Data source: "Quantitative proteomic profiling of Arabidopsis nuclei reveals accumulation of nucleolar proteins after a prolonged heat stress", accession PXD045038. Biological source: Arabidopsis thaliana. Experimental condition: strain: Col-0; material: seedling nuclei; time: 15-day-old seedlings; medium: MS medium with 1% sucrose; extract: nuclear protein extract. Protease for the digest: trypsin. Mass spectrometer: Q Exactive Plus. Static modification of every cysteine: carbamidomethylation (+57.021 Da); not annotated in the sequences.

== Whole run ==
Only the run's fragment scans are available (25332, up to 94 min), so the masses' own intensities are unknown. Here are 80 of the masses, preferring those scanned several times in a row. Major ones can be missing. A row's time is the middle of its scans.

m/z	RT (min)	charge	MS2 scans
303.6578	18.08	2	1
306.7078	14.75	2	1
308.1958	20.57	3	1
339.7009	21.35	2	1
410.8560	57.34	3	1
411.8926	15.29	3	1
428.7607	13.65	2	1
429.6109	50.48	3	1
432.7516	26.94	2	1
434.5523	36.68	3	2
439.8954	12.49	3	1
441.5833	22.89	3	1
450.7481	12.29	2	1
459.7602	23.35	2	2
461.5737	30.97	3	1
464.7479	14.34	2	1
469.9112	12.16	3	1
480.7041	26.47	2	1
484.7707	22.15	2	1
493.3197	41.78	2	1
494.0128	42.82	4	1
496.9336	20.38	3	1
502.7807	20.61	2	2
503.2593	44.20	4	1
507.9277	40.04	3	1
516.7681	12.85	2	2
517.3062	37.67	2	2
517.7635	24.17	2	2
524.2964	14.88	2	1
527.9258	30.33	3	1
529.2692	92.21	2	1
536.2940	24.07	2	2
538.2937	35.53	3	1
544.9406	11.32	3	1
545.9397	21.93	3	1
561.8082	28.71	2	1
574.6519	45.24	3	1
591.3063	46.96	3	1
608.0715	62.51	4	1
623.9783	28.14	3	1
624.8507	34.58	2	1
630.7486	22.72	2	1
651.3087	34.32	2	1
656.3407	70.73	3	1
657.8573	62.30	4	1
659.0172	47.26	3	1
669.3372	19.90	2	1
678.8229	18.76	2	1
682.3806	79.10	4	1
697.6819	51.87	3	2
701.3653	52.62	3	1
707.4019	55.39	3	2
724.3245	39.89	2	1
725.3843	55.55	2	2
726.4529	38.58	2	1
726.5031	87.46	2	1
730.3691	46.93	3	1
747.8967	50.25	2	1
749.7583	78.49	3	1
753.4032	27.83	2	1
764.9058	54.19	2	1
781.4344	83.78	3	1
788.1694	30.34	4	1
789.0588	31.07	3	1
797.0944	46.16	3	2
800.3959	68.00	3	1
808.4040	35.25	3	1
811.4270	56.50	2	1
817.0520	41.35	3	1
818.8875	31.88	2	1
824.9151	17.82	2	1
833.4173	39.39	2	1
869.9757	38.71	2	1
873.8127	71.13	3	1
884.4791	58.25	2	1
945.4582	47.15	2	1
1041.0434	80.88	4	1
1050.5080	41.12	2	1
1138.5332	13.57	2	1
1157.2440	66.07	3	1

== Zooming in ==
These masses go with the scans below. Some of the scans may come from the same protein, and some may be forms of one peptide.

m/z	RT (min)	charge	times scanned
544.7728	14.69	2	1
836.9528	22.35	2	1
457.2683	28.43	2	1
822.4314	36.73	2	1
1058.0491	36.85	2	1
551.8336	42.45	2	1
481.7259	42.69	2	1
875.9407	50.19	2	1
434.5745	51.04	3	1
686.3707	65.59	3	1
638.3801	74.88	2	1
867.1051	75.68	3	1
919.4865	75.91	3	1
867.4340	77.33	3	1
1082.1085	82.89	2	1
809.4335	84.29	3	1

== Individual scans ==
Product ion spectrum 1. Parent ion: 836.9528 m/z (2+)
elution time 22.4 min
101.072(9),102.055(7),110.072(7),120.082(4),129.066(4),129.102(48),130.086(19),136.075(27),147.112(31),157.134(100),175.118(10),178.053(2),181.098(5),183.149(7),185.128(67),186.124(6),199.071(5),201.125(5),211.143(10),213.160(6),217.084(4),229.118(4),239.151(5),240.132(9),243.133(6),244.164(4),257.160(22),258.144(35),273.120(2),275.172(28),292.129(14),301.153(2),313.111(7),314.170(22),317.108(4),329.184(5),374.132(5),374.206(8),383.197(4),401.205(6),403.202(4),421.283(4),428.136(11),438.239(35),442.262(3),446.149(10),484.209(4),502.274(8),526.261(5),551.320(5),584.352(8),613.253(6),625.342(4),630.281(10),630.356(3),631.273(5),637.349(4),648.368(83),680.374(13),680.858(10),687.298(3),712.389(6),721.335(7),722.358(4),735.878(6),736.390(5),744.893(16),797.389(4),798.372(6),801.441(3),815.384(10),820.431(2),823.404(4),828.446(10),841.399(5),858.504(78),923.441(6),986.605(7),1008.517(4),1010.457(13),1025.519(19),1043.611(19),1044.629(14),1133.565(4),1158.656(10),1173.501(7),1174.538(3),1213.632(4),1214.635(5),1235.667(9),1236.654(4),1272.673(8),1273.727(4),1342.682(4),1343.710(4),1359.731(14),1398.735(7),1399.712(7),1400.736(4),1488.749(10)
Best match: AIESNDGKPLPLYQK (confident, 99%)
Assignments: imm(Q) 101.072, imm(E) 102.055, y1-H2O 129.102, y1-NH3 130.086, imm(Y) 136.075, y1 147.112, a2 157.134, int PL-CO 183.149, b2 185.128, int GK 186.124, int ES-H2O 199.071, int PL 211.143, int ES 217.084, int IE 243.133, y2-H2O 257.160, y2-NH3 258.144, y2 275.172, int YQ 292.129, int DGK 301.153, b3 314.170, int SND 317.108, int SNDG 374.132, int PLY 374.206, b4-H2O 383.197, b4 401.205, int PLPL 421.283, y3 438.239, int ESND 446.149, y4 551.320, b6-NH3 613.253, b6 630.281, y5 648.368, y12²⁺ 680.374, b7 687.298, y13-H2O²⁺ 735.878, y13-NH3²⁺ 736.390, y13²⁺ 744.893, b8-H2O 797.389, b8-NH3 798.372, y14²⁺ 801.441, b8 815.384, p-NH3²⁺ 828.446, y7 858.504, y8 986.605, b10-NH3 1008.517, b10 1025.519, y9 1043.611, y10 1158.656, b12 1235.667, y11 1272.673, y12-NH3 1342.682, y12 1359.731, b13 1398.735, y13 1488.749

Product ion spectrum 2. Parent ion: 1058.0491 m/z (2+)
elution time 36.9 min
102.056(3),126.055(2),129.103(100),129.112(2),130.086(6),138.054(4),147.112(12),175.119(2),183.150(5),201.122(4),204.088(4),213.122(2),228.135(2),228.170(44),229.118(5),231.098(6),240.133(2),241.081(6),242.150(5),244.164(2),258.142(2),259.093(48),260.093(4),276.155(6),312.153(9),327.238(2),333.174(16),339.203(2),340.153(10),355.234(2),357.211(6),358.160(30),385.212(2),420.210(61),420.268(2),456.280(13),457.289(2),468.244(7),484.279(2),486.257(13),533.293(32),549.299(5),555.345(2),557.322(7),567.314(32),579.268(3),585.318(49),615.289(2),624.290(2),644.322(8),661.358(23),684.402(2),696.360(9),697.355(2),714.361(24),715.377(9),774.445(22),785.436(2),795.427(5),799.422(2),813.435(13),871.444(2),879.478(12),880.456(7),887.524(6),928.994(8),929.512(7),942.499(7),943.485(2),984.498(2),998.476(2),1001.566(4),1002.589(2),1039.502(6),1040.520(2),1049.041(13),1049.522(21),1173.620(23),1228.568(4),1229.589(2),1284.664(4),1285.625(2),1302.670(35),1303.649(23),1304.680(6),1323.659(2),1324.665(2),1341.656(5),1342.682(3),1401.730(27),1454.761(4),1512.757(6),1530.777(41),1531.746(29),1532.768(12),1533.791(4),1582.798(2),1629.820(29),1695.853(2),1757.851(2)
Best match: none found

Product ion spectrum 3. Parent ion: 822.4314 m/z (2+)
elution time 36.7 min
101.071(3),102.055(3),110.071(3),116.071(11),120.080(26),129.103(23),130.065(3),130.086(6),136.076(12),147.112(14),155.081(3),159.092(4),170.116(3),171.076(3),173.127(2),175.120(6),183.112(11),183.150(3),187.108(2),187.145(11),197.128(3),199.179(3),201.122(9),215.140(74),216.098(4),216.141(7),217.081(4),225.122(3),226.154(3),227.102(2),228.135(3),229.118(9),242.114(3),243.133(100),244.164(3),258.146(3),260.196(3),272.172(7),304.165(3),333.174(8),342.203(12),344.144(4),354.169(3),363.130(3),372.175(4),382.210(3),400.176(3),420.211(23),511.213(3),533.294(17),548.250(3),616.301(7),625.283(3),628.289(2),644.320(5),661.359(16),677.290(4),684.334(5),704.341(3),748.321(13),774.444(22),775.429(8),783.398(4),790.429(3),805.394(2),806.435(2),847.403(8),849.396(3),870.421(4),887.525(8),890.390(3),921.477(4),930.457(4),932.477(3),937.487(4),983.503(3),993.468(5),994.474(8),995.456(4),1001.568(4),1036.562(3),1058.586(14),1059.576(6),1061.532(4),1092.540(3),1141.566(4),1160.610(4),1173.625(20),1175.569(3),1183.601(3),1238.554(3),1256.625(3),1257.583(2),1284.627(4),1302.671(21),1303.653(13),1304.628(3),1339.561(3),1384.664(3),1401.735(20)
Best match: LEVDNGESDIRRLK (unlikely, 30%)
Assignments: imm(E) 102.055, y1-H2O 129.103, y1-NH3 130.086, y1 147.112, a2 215.140, a2 iso1 216.141, b2-H2O 225.122, b2 243.133, y2 260.196, b3 342.203, int EVD 344.144, b6 628.289, b12-NH3²⁺ 684.334, y11 1302.671, b12 1384.664, y12 1401.735

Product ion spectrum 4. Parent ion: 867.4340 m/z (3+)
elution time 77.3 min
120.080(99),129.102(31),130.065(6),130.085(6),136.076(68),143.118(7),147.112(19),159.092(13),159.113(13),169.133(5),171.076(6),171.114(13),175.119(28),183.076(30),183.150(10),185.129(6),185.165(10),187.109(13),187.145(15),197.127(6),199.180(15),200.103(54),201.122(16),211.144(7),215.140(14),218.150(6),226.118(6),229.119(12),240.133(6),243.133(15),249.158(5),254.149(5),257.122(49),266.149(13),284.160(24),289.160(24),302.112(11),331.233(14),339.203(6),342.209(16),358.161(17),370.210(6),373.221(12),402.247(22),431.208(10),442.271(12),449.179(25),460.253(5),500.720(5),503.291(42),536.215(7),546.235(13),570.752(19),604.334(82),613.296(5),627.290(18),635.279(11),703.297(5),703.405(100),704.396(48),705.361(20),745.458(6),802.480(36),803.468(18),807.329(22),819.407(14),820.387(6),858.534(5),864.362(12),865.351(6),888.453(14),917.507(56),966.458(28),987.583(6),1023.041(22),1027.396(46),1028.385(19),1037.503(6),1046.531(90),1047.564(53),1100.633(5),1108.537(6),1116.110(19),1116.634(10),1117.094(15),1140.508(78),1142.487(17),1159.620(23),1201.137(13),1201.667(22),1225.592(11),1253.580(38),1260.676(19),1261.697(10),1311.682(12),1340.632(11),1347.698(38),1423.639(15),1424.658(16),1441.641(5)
Best match: TDRFDGN[Deamidated]GYLISTIEDVVTTLNR (confident, 98%)
Assignments: imm(F) 120.080, imm(Y) 136.076, y1 175.119, int TI-CO 187.145, int TI-H2O 197.127, int IS 201.122, int TI 215.140, int IE 243.133, y2 289.160, int IED 358.161, y3 402.247, y4 503.291, b10²⁺ 570.752, y5 604.334, b11²⁺ 627.290, b5 635.279, y6 703.405, y7 802.480, b7 807.329, b8 864.362, y8 917.507, b9 1027.396, y9 1046.531, b10 1140.508, y10 1159.620, a11 1225.592, b11 1253.580, y11 1260.676, b12 1340.632, y12 1347.698, b13-H2O 1423.639, b13-NH3 1424.658, b13 1441.641

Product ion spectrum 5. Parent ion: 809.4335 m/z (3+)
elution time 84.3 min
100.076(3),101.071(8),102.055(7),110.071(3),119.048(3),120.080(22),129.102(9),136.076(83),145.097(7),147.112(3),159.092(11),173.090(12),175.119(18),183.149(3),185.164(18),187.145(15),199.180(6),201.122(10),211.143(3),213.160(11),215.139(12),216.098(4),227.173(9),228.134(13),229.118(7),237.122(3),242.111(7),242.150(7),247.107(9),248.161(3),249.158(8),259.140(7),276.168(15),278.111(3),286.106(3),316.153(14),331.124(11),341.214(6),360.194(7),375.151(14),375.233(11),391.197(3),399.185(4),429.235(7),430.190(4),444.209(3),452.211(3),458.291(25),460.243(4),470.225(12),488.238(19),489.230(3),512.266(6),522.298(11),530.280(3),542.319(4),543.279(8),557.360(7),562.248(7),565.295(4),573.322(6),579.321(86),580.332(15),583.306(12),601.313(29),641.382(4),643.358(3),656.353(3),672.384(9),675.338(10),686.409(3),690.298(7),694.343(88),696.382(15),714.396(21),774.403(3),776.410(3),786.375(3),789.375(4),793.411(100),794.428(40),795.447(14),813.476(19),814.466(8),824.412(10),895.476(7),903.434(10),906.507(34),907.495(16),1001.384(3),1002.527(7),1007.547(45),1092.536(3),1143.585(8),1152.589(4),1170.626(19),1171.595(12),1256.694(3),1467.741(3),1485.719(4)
Best match: ATSDLLLVQSDLYTLVDGFVTR (confident, 99%)
Assignments: imm(Q) 101.071, imm(F) 120.080, imm(Y) 136.076, a2 145.097, b2 173.090, y1 175.119, int LV-CO 185.164, int TL-CO 187.145, int LL-CO 199.180, int VT 201.122, int LV 213.160, int TL 215.139, int QS 216.098, int LL 227.173, int VQ 228.134, int DL 229.118, b3-H2O 242.111, y2-NH3 259.140, y2 276.168, int QSD 331.124, int LVQ 341.214, b4 375.151, y3 375.233, int SDLL 429.235, int VQSD 430.190, int QSDL 444.209, b5-H2O 470.225, b5 488.238, y4 522.298, a6 573.322, y5 579.321, b6-H2O 583.306, b6 601.313, a7 686.409, y6 694.343, b7-H2O 696.382, b7 714.396, y7 793.411, b8-H2O 795.447, b8 813.476, y8 906.507, y9 1007.547, b11 1143.585, y10-H2O 1152.589, y10 1170.626, b12 1256.694, y13-H2O 1467.741

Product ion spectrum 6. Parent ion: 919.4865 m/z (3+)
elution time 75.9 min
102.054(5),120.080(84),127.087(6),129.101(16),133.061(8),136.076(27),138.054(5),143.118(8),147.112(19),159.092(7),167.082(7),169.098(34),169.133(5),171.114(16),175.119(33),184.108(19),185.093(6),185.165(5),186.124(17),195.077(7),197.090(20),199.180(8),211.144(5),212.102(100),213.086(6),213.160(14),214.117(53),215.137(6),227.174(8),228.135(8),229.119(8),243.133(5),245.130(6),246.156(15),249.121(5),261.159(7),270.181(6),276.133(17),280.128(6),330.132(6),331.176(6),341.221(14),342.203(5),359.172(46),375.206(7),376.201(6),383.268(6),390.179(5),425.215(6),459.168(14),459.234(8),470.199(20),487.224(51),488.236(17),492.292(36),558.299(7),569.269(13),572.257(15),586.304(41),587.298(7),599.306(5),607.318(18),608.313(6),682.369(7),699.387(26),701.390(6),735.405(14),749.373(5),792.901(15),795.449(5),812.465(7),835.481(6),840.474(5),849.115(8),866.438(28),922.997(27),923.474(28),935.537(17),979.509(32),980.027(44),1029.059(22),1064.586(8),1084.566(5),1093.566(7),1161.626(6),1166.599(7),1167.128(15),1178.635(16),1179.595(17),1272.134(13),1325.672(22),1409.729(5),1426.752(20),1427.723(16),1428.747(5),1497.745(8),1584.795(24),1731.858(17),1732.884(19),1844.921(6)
Best match: VNPNFQVLLFSATFNETVKDFVAR (confident, 99%)
Assignments: imm(E) 102.054, imm(F) 120.080, y1 175.119, a2 186.124, b2-NH3 197.090, b2 214.117, y2 246.156, int QVL 341.221, int PNF 359.172, int NFQ 390.179, b4 425.215, y4 492.292, y5 607.318, y6 735.405, y14²⁺ 792.901, y15²⁺ 866.438, y16²⁺ 922.997, y8 935.537, y17²⁺ 979.509, y18²⁺ 1029.059, y9 1064.586, y19-NH3²⁺ 1084.566, y20²⁺ 1166.599, y10 1178.635, y11 1325.672, y12-NH3 1409.729, y12 1426.752, y13 1497.745, y14 1584.795, y15 1731.858, y16 1844.921

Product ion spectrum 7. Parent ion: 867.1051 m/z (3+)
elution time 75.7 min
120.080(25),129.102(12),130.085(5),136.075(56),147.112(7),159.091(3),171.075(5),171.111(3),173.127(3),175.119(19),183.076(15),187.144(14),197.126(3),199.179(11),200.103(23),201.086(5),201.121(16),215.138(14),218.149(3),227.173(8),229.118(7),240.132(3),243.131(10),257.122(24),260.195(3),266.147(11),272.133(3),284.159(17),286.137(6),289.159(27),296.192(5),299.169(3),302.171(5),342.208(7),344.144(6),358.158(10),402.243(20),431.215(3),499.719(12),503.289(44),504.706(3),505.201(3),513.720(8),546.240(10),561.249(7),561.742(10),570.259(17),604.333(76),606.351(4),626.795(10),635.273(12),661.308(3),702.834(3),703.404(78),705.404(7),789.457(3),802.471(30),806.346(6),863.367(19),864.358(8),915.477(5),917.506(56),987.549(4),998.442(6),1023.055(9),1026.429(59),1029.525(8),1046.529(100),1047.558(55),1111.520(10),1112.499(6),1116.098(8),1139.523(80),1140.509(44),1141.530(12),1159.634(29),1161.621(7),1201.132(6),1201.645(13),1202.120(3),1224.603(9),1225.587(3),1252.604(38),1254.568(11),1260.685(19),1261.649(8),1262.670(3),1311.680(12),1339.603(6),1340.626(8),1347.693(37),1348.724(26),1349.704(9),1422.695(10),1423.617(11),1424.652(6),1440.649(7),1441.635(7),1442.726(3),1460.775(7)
Compared with scan 4, the neutral mass is about 0.99 Da lighter. The peaks in common include that scan's y5, y6, y7, y8, y9, y10, y11 and y12. Moved by the same mass, divided by the ion's charge: scan 4's b7 to 806.346, b8 to 863.367, b9 to 1026.429, b10 to 1139.523, b10²⁺ to 570.259.
Best match: TDRFDGNGYLISTIEDVVTTLNR (confident, 99%)
Assignments: imm(F) 120.080, imm(Y) 136.075, int IS-CO 173.127, y1 175.119, int TI-CO 187.144, int TI-H2O 197.126, int LI-CO 199.179, int IS 201.121, int TI 215.138, int LI 227.173, int IE 243.131, y2-NH3 272.133, int IST-H2O 284.159, y2 289.159, int IST 302.171, int EDV 344.144, int IED 358.158, y3 402.243, y4 503.289, b9-H2O²⁺ 504.706, b9-NH3²⁺ 505.201, b9²⁺ 513.720, b10-H2O²⁺ 561.249, b10-NH3²⁺ 561.742, b10²⁺ 570.259, y5 604.333, b11²⁺ 626.795, b5 635.273, b12-H2O²⁺ 661.308, y6 703.404, y7 802.471, b7 806.346, b8 863.367, y8 917.506, b9 1026.429, y9-NH3 1029.525, y9 1046.529, b10 1139.523, y10 1159.634, b11 1252.604, y11 1260.685, b12 1339.603, y12 1347.693, b13-NH3 1423.617, b13 1440.649, y13 1460.775

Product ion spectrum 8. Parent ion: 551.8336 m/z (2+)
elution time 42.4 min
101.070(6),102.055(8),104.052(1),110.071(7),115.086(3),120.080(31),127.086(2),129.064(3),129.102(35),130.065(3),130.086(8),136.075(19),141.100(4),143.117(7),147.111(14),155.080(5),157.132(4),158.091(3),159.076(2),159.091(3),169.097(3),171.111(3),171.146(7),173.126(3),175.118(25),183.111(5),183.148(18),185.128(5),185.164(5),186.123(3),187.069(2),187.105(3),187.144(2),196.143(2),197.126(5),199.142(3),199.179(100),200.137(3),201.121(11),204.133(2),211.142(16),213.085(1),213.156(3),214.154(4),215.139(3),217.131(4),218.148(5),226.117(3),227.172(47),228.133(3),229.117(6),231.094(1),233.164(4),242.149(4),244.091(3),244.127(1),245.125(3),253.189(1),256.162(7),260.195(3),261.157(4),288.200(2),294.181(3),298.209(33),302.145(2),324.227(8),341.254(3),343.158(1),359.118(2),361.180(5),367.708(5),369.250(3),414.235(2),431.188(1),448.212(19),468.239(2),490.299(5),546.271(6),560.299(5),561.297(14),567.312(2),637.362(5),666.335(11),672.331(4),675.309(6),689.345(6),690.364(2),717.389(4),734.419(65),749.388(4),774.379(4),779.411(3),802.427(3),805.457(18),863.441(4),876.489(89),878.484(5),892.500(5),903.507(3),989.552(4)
Best match: LIAAPFTTLR (confident, 99%)
Assignments: imm(F) 120.080, int AP-CO 141.100, int IA-CO 157.132, y1-NH3 158.091, int AP 169.097, y1 175.118, int IA 185.128, int TL-CO 187.144, int TL-H2O 197.126, a2 199.179, int TL 215.139, int PF-CO 217.131, b2 227.172, int PF 245.125, int IAA 256.162, y2 288.200, b3 298.209, a4 341.254, y6²⁺ 367.708, b4 369.250, y4 490.299, y5 637.362, y6-NH3 717.389, y6 734.419, y7 805.457, y8 876.489

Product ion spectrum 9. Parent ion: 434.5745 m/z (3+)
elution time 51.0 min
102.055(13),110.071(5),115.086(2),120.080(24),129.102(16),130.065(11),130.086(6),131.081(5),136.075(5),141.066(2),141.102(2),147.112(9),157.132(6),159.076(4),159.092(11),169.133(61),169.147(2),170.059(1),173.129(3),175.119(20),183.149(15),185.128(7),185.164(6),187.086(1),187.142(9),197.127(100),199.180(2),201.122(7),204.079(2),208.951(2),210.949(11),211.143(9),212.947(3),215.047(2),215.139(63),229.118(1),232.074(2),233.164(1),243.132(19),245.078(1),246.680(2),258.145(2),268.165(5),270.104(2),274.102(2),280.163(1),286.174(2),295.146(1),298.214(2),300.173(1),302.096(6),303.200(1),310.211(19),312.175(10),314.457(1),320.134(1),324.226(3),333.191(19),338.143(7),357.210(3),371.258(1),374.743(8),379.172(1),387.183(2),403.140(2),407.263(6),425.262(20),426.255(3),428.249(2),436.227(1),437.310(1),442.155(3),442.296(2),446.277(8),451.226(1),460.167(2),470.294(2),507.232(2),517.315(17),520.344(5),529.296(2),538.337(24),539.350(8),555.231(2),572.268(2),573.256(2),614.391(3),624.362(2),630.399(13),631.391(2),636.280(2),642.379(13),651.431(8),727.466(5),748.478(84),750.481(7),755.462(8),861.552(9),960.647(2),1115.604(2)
Best match: ISADEGVLALWK (probable, 90%)
Assignments: imm(E) 102.055, y1-H2O 129.102, y1-NH3 130.086, y1 147.112, imm(W) 159.092, a2 173.129, b2 201.122, y2 333.191, b4 387.183, y3 446.277, y4 517.315, b6-H2O 555.231, b6 573.256, y5 630.399

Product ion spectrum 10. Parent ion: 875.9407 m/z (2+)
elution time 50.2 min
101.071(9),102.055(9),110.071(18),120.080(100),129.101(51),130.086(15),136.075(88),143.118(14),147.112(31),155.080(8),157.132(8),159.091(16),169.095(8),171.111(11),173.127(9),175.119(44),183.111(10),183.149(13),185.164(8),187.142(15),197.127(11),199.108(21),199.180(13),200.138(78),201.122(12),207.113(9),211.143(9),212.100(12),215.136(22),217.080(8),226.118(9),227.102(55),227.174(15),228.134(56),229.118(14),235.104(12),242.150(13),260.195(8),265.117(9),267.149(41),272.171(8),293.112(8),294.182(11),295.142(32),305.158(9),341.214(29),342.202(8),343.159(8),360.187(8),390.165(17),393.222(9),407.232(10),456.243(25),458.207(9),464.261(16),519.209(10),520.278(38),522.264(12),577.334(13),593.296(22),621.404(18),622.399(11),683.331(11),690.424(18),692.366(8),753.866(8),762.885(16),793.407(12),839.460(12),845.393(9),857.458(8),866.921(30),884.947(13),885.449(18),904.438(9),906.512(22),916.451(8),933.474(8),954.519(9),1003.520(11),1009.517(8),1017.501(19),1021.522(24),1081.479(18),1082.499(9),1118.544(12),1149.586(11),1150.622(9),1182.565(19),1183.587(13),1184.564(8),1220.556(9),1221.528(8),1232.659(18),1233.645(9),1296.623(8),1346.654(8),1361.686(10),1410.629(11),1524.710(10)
Best match: NLLDLTCQTVADM[Oxidation]IK (confident, 99%)
Assignments: imm(Q) 101.071, y1-H2O 129.101, y1-NH3 130.086, y1 147.112, a2 200.138, b2 228.134, y2 260.195, b3 341.214, int LLD 342.202, y3 407.232, b4 456.243, y4 522.264, y5 593.296, y6 692.366, y13-NH3²⁺ 753.866, y7 793.407, p-H2O²⁺ 866.921, y8-NH3 904.438, y9-CH4SO 1017.501, y10-CH4SO 1118.544, y10 1182.565, y12-CH4SO 1346.654

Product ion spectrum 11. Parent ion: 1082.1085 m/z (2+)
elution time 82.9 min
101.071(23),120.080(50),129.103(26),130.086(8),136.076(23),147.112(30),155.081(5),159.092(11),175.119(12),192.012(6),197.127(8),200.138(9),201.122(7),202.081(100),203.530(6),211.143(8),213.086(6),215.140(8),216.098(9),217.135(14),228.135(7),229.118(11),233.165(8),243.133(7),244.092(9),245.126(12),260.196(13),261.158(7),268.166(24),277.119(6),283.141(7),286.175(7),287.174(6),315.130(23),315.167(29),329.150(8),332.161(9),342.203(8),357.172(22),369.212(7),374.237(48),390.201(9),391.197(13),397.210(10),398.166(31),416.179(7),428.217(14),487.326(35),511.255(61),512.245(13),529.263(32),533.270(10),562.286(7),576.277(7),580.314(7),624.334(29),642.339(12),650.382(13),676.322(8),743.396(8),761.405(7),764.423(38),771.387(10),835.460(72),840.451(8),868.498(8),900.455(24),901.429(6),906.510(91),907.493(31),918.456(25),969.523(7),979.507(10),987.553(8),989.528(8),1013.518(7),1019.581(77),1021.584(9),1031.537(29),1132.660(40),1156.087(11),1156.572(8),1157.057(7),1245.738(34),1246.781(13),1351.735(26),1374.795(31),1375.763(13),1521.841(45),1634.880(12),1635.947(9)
Best match: IDQATLFELILAANYLNIK (confident, 99%)
Assignments: imm(Q) 101.071, imm(F) 120.080, y1-H2O 129.103, y1-NH3 130.086, imm(Y) 136.076, y1 147.112, int TL-H2O 197.127, int LN-CO 200.138, a2 201.122, int TL 215.140, int DQ-CO 216.098, int LN 228.135, b2 229.118, int LF-CO 233.165, int EL 243.133, int DQ 244.092, y2 260.196, int LF 261.158, int ATL-H2O 268.166, int ATL 286.175, int DQA 315.130, b3 357.172, y3 374.237, int LFE 390.201, int NYL 391.197, b4 428.217, y4 487.326, b5-H2O 511.255, b5-NH3 512.245, b5 529.263, b6-H2O 624.334, b6 642.339, y5 650.382, y6 764.423, b7-H2O 771.387, y7 835.460, y15²⁺ 868.498, b8-H2O 900.455, b8-NH3 901.429, y8 906.510, b8 918.456, b9-H2O 1013.518, y9 1019.581, b9 1031.537, y10 1132.660, y11 1245.738, y12 1374.795, y13 1521.841

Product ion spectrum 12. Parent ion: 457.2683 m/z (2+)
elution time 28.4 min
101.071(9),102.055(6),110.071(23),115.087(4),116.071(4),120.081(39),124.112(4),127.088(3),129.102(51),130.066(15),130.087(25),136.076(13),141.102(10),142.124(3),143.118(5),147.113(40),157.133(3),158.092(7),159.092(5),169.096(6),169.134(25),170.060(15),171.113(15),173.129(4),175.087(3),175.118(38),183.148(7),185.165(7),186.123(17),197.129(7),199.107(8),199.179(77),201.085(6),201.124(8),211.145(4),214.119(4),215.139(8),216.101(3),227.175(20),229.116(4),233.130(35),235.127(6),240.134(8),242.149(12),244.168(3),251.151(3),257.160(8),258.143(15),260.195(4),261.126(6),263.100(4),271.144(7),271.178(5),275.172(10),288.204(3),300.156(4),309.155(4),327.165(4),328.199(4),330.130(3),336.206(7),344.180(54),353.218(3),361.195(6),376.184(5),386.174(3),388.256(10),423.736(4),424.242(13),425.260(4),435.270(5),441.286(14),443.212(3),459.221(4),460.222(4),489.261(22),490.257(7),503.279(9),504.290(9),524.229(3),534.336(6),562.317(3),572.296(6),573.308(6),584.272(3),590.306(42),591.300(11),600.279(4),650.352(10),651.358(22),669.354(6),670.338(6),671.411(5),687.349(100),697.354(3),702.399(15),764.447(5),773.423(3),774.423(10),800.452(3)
Best match: LLPTQWR (confident, 99%)
Assignments: imm(Q) 101.071, y1-NH3 158.092, imm(W) 159.092, y1 175.118, a2 199.179, b2 227.175, int PTQ-H2O 309.155, int PTQ 327.165, y5²⁺ 344.180, y2 361.195, y3 489.261, y4-H2O 572.296, y4 590.306, y5-H2O 669.354, y5-NH3 670.338, y5 687.349, y6 800.452

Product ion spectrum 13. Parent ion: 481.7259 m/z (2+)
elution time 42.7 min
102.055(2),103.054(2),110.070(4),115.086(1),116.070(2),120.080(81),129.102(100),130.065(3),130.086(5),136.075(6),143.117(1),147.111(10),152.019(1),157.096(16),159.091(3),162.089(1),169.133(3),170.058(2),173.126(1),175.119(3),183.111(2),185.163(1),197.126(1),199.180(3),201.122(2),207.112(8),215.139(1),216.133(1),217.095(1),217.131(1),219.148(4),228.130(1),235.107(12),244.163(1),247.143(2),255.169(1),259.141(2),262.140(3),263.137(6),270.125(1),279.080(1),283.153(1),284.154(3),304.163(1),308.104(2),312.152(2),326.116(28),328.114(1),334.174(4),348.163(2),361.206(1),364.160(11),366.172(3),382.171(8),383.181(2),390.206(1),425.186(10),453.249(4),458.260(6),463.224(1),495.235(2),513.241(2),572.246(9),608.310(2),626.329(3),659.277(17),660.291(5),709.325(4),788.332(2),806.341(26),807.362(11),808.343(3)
Best match: unassigned

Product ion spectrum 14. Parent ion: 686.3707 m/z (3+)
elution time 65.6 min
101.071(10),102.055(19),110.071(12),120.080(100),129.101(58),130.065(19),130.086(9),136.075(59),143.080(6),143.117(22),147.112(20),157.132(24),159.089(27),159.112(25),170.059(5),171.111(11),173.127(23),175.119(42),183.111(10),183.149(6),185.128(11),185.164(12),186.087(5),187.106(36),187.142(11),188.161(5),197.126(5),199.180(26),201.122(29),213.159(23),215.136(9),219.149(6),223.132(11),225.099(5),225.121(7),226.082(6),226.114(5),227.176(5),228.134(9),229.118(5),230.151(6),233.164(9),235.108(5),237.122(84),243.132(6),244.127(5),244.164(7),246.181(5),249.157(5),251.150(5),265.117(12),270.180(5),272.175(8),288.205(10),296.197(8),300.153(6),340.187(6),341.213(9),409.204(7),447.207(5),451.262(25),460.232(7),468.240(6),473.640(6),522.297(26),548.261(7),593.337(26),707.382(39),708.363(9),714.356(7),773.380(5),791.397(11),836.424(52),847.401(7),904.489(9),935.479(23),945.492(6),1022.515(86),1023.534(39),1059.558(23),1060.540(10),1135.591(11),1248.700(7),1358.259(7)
Best match: TYTSLSGVLISVENAAYLR (confident, 99%)
Assignments: imm(E) 102.055, imm(Y) 136.075, y1 175.119, a2 237.122, int SGV 244.127, b2 265.117, int GVL 270.180, y2 288.205, y3 451.262, y8²⁺ 468.240, y4 522.297, b5-H2O 548.261, y5 593.337, y6 707.382, b8-H2O 791.397, y7 836.424, b9-H2O 904.489, y8 935.479, y9 1022.515, y10 1135.591, y11 1248.700

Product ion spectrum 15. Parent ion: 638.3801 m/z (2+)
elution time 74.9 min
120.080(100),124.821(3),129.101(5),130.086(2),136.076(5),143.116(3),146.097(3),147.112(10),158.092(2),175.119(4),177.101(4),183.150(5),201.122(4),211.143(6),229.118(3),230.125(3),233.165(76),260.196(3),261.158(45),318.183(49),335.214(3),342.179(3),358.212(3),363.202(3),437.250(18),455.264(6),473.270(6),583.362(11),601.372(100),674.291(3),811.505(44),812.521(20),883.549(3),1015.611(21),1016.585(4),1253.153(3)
Best match: FLGFPLPPFLK (confident, 99%)
Assignments: imm(F) 120.080, y1-H2O 129.101, y1-NH3 130.086, y1 147.112, int PL-CO 183.150, int PL 211.143, a2 233.165, y2 260.196, b2 261.158, b3 318.183, int PPF 342.179, int FPL 358.212, int FPLP 455.264, y5 601.372, y7 811.505, y9 1015.611

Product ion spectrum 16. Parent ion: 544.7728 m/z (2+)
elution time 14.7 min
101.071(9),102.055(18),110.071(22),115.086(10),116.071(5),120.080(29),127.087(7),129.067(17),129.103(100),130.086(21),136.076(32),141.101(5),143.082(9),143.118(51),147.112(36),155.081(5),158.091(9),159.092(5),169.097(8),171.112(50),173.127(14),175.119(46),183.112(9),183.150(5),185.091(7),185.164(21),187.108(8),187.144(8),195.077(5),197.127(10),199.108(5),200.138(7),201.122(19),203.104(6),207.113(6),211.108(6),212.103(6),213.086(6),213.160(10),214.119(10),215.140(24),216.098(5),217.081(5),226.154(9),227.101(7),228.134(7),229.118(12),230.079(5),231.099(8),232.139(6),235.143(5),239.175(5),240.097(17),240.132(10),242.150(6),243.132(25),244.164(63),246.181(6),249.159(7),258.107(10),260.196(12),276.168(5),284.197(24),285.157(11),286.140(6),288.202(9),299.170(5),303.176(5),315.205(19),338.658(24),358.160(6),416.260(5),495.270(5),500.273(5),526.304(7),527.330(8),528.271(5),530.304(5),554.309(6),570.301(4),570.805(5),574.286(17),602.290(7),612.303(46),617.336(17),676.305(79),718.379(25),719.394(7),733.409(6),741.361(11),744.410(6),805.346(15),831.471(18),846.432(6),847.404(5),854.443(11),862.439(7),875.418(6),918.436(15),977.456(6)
Best match: AVLEPAM[Oxidation]EGR (confident, 99%)
Assignments: imm(E) 102.055, a2 143.118, y1-NH3 158.091, b2 171.112, y1 175.119, y2 232.139, b3 284.197, y6²⁺ 338.658, y6 676.305, y7 805.346, y8 918.436

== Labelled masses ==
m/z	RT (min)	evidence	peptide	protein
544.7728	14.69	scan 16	AVLEPAM[Oxidation]EGR	RH53 (or a close relative)
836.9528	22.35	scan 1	AIESNDGKPLPLYQK	DTC
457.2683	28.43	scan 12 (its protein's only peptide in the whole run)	LLPTQWR	CDC5 (rests on one peptide)
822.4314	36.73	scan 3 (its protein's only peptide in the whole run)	LEVDNGESDIRRLK (only a guess)	Uncharacterized protein (A0A654FKS8), if the peptide is right (rests on one peptide)
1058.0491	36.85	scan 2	not assigned	-
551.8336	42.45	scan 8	LIAAPFTTLR	ARGAH2
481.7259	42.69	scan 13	not assigned	-
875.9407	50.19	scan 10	NLLDLTCQTVADM[Oxidation]IK	SKP1A
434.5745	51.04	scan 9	ISADEGVLALWK	DTC
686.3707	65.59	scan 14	TYTSLSGVLISVENAAYLR	GDPDL1
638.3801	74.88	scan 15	FLGFPLPPFLK	Uncharacterized protein (A0A654GDA3)
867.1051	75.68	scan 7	TDRFDGNGYLISTIEDVVTTLNR	GDPDL1
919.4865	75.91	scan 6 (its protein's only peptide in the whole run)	VNPNFQVLLFSATFNETVKDFVAR	RH38 (rests on one peptide)
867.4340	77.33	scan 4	TDRFDGN[Deamidated]GYLISTIEDVVTTLNR	GDPDL1
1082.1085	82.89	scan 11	IDQATLFELILAANYLNIK	SKP1A
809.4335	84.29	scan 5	ATSDLLLVQSDLYTLVDGFVTR	UGP1

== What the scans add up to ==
- Scans 1 and 9: 2 peptides of Mitochondrial dicarboxylate/tricarboxylate transporter DTC (DTC, Q9C5M0). These scans cover residues 94-108 and 157-168 of its 298 residues.
- Scans 4, 7 and 14: 2 peptides of Glycerophosphodiester phosphodiesterase GDPDL1 (GDPDL1, Q7Y208). These scans cover residues 153-175 and 494-512 of its 763 residues.
- Scans 10 and 11: 2 peptides of SKP1-like protein 1A (SKP1A, Q39255). These scans cover residues 93-126 of its 160 residues.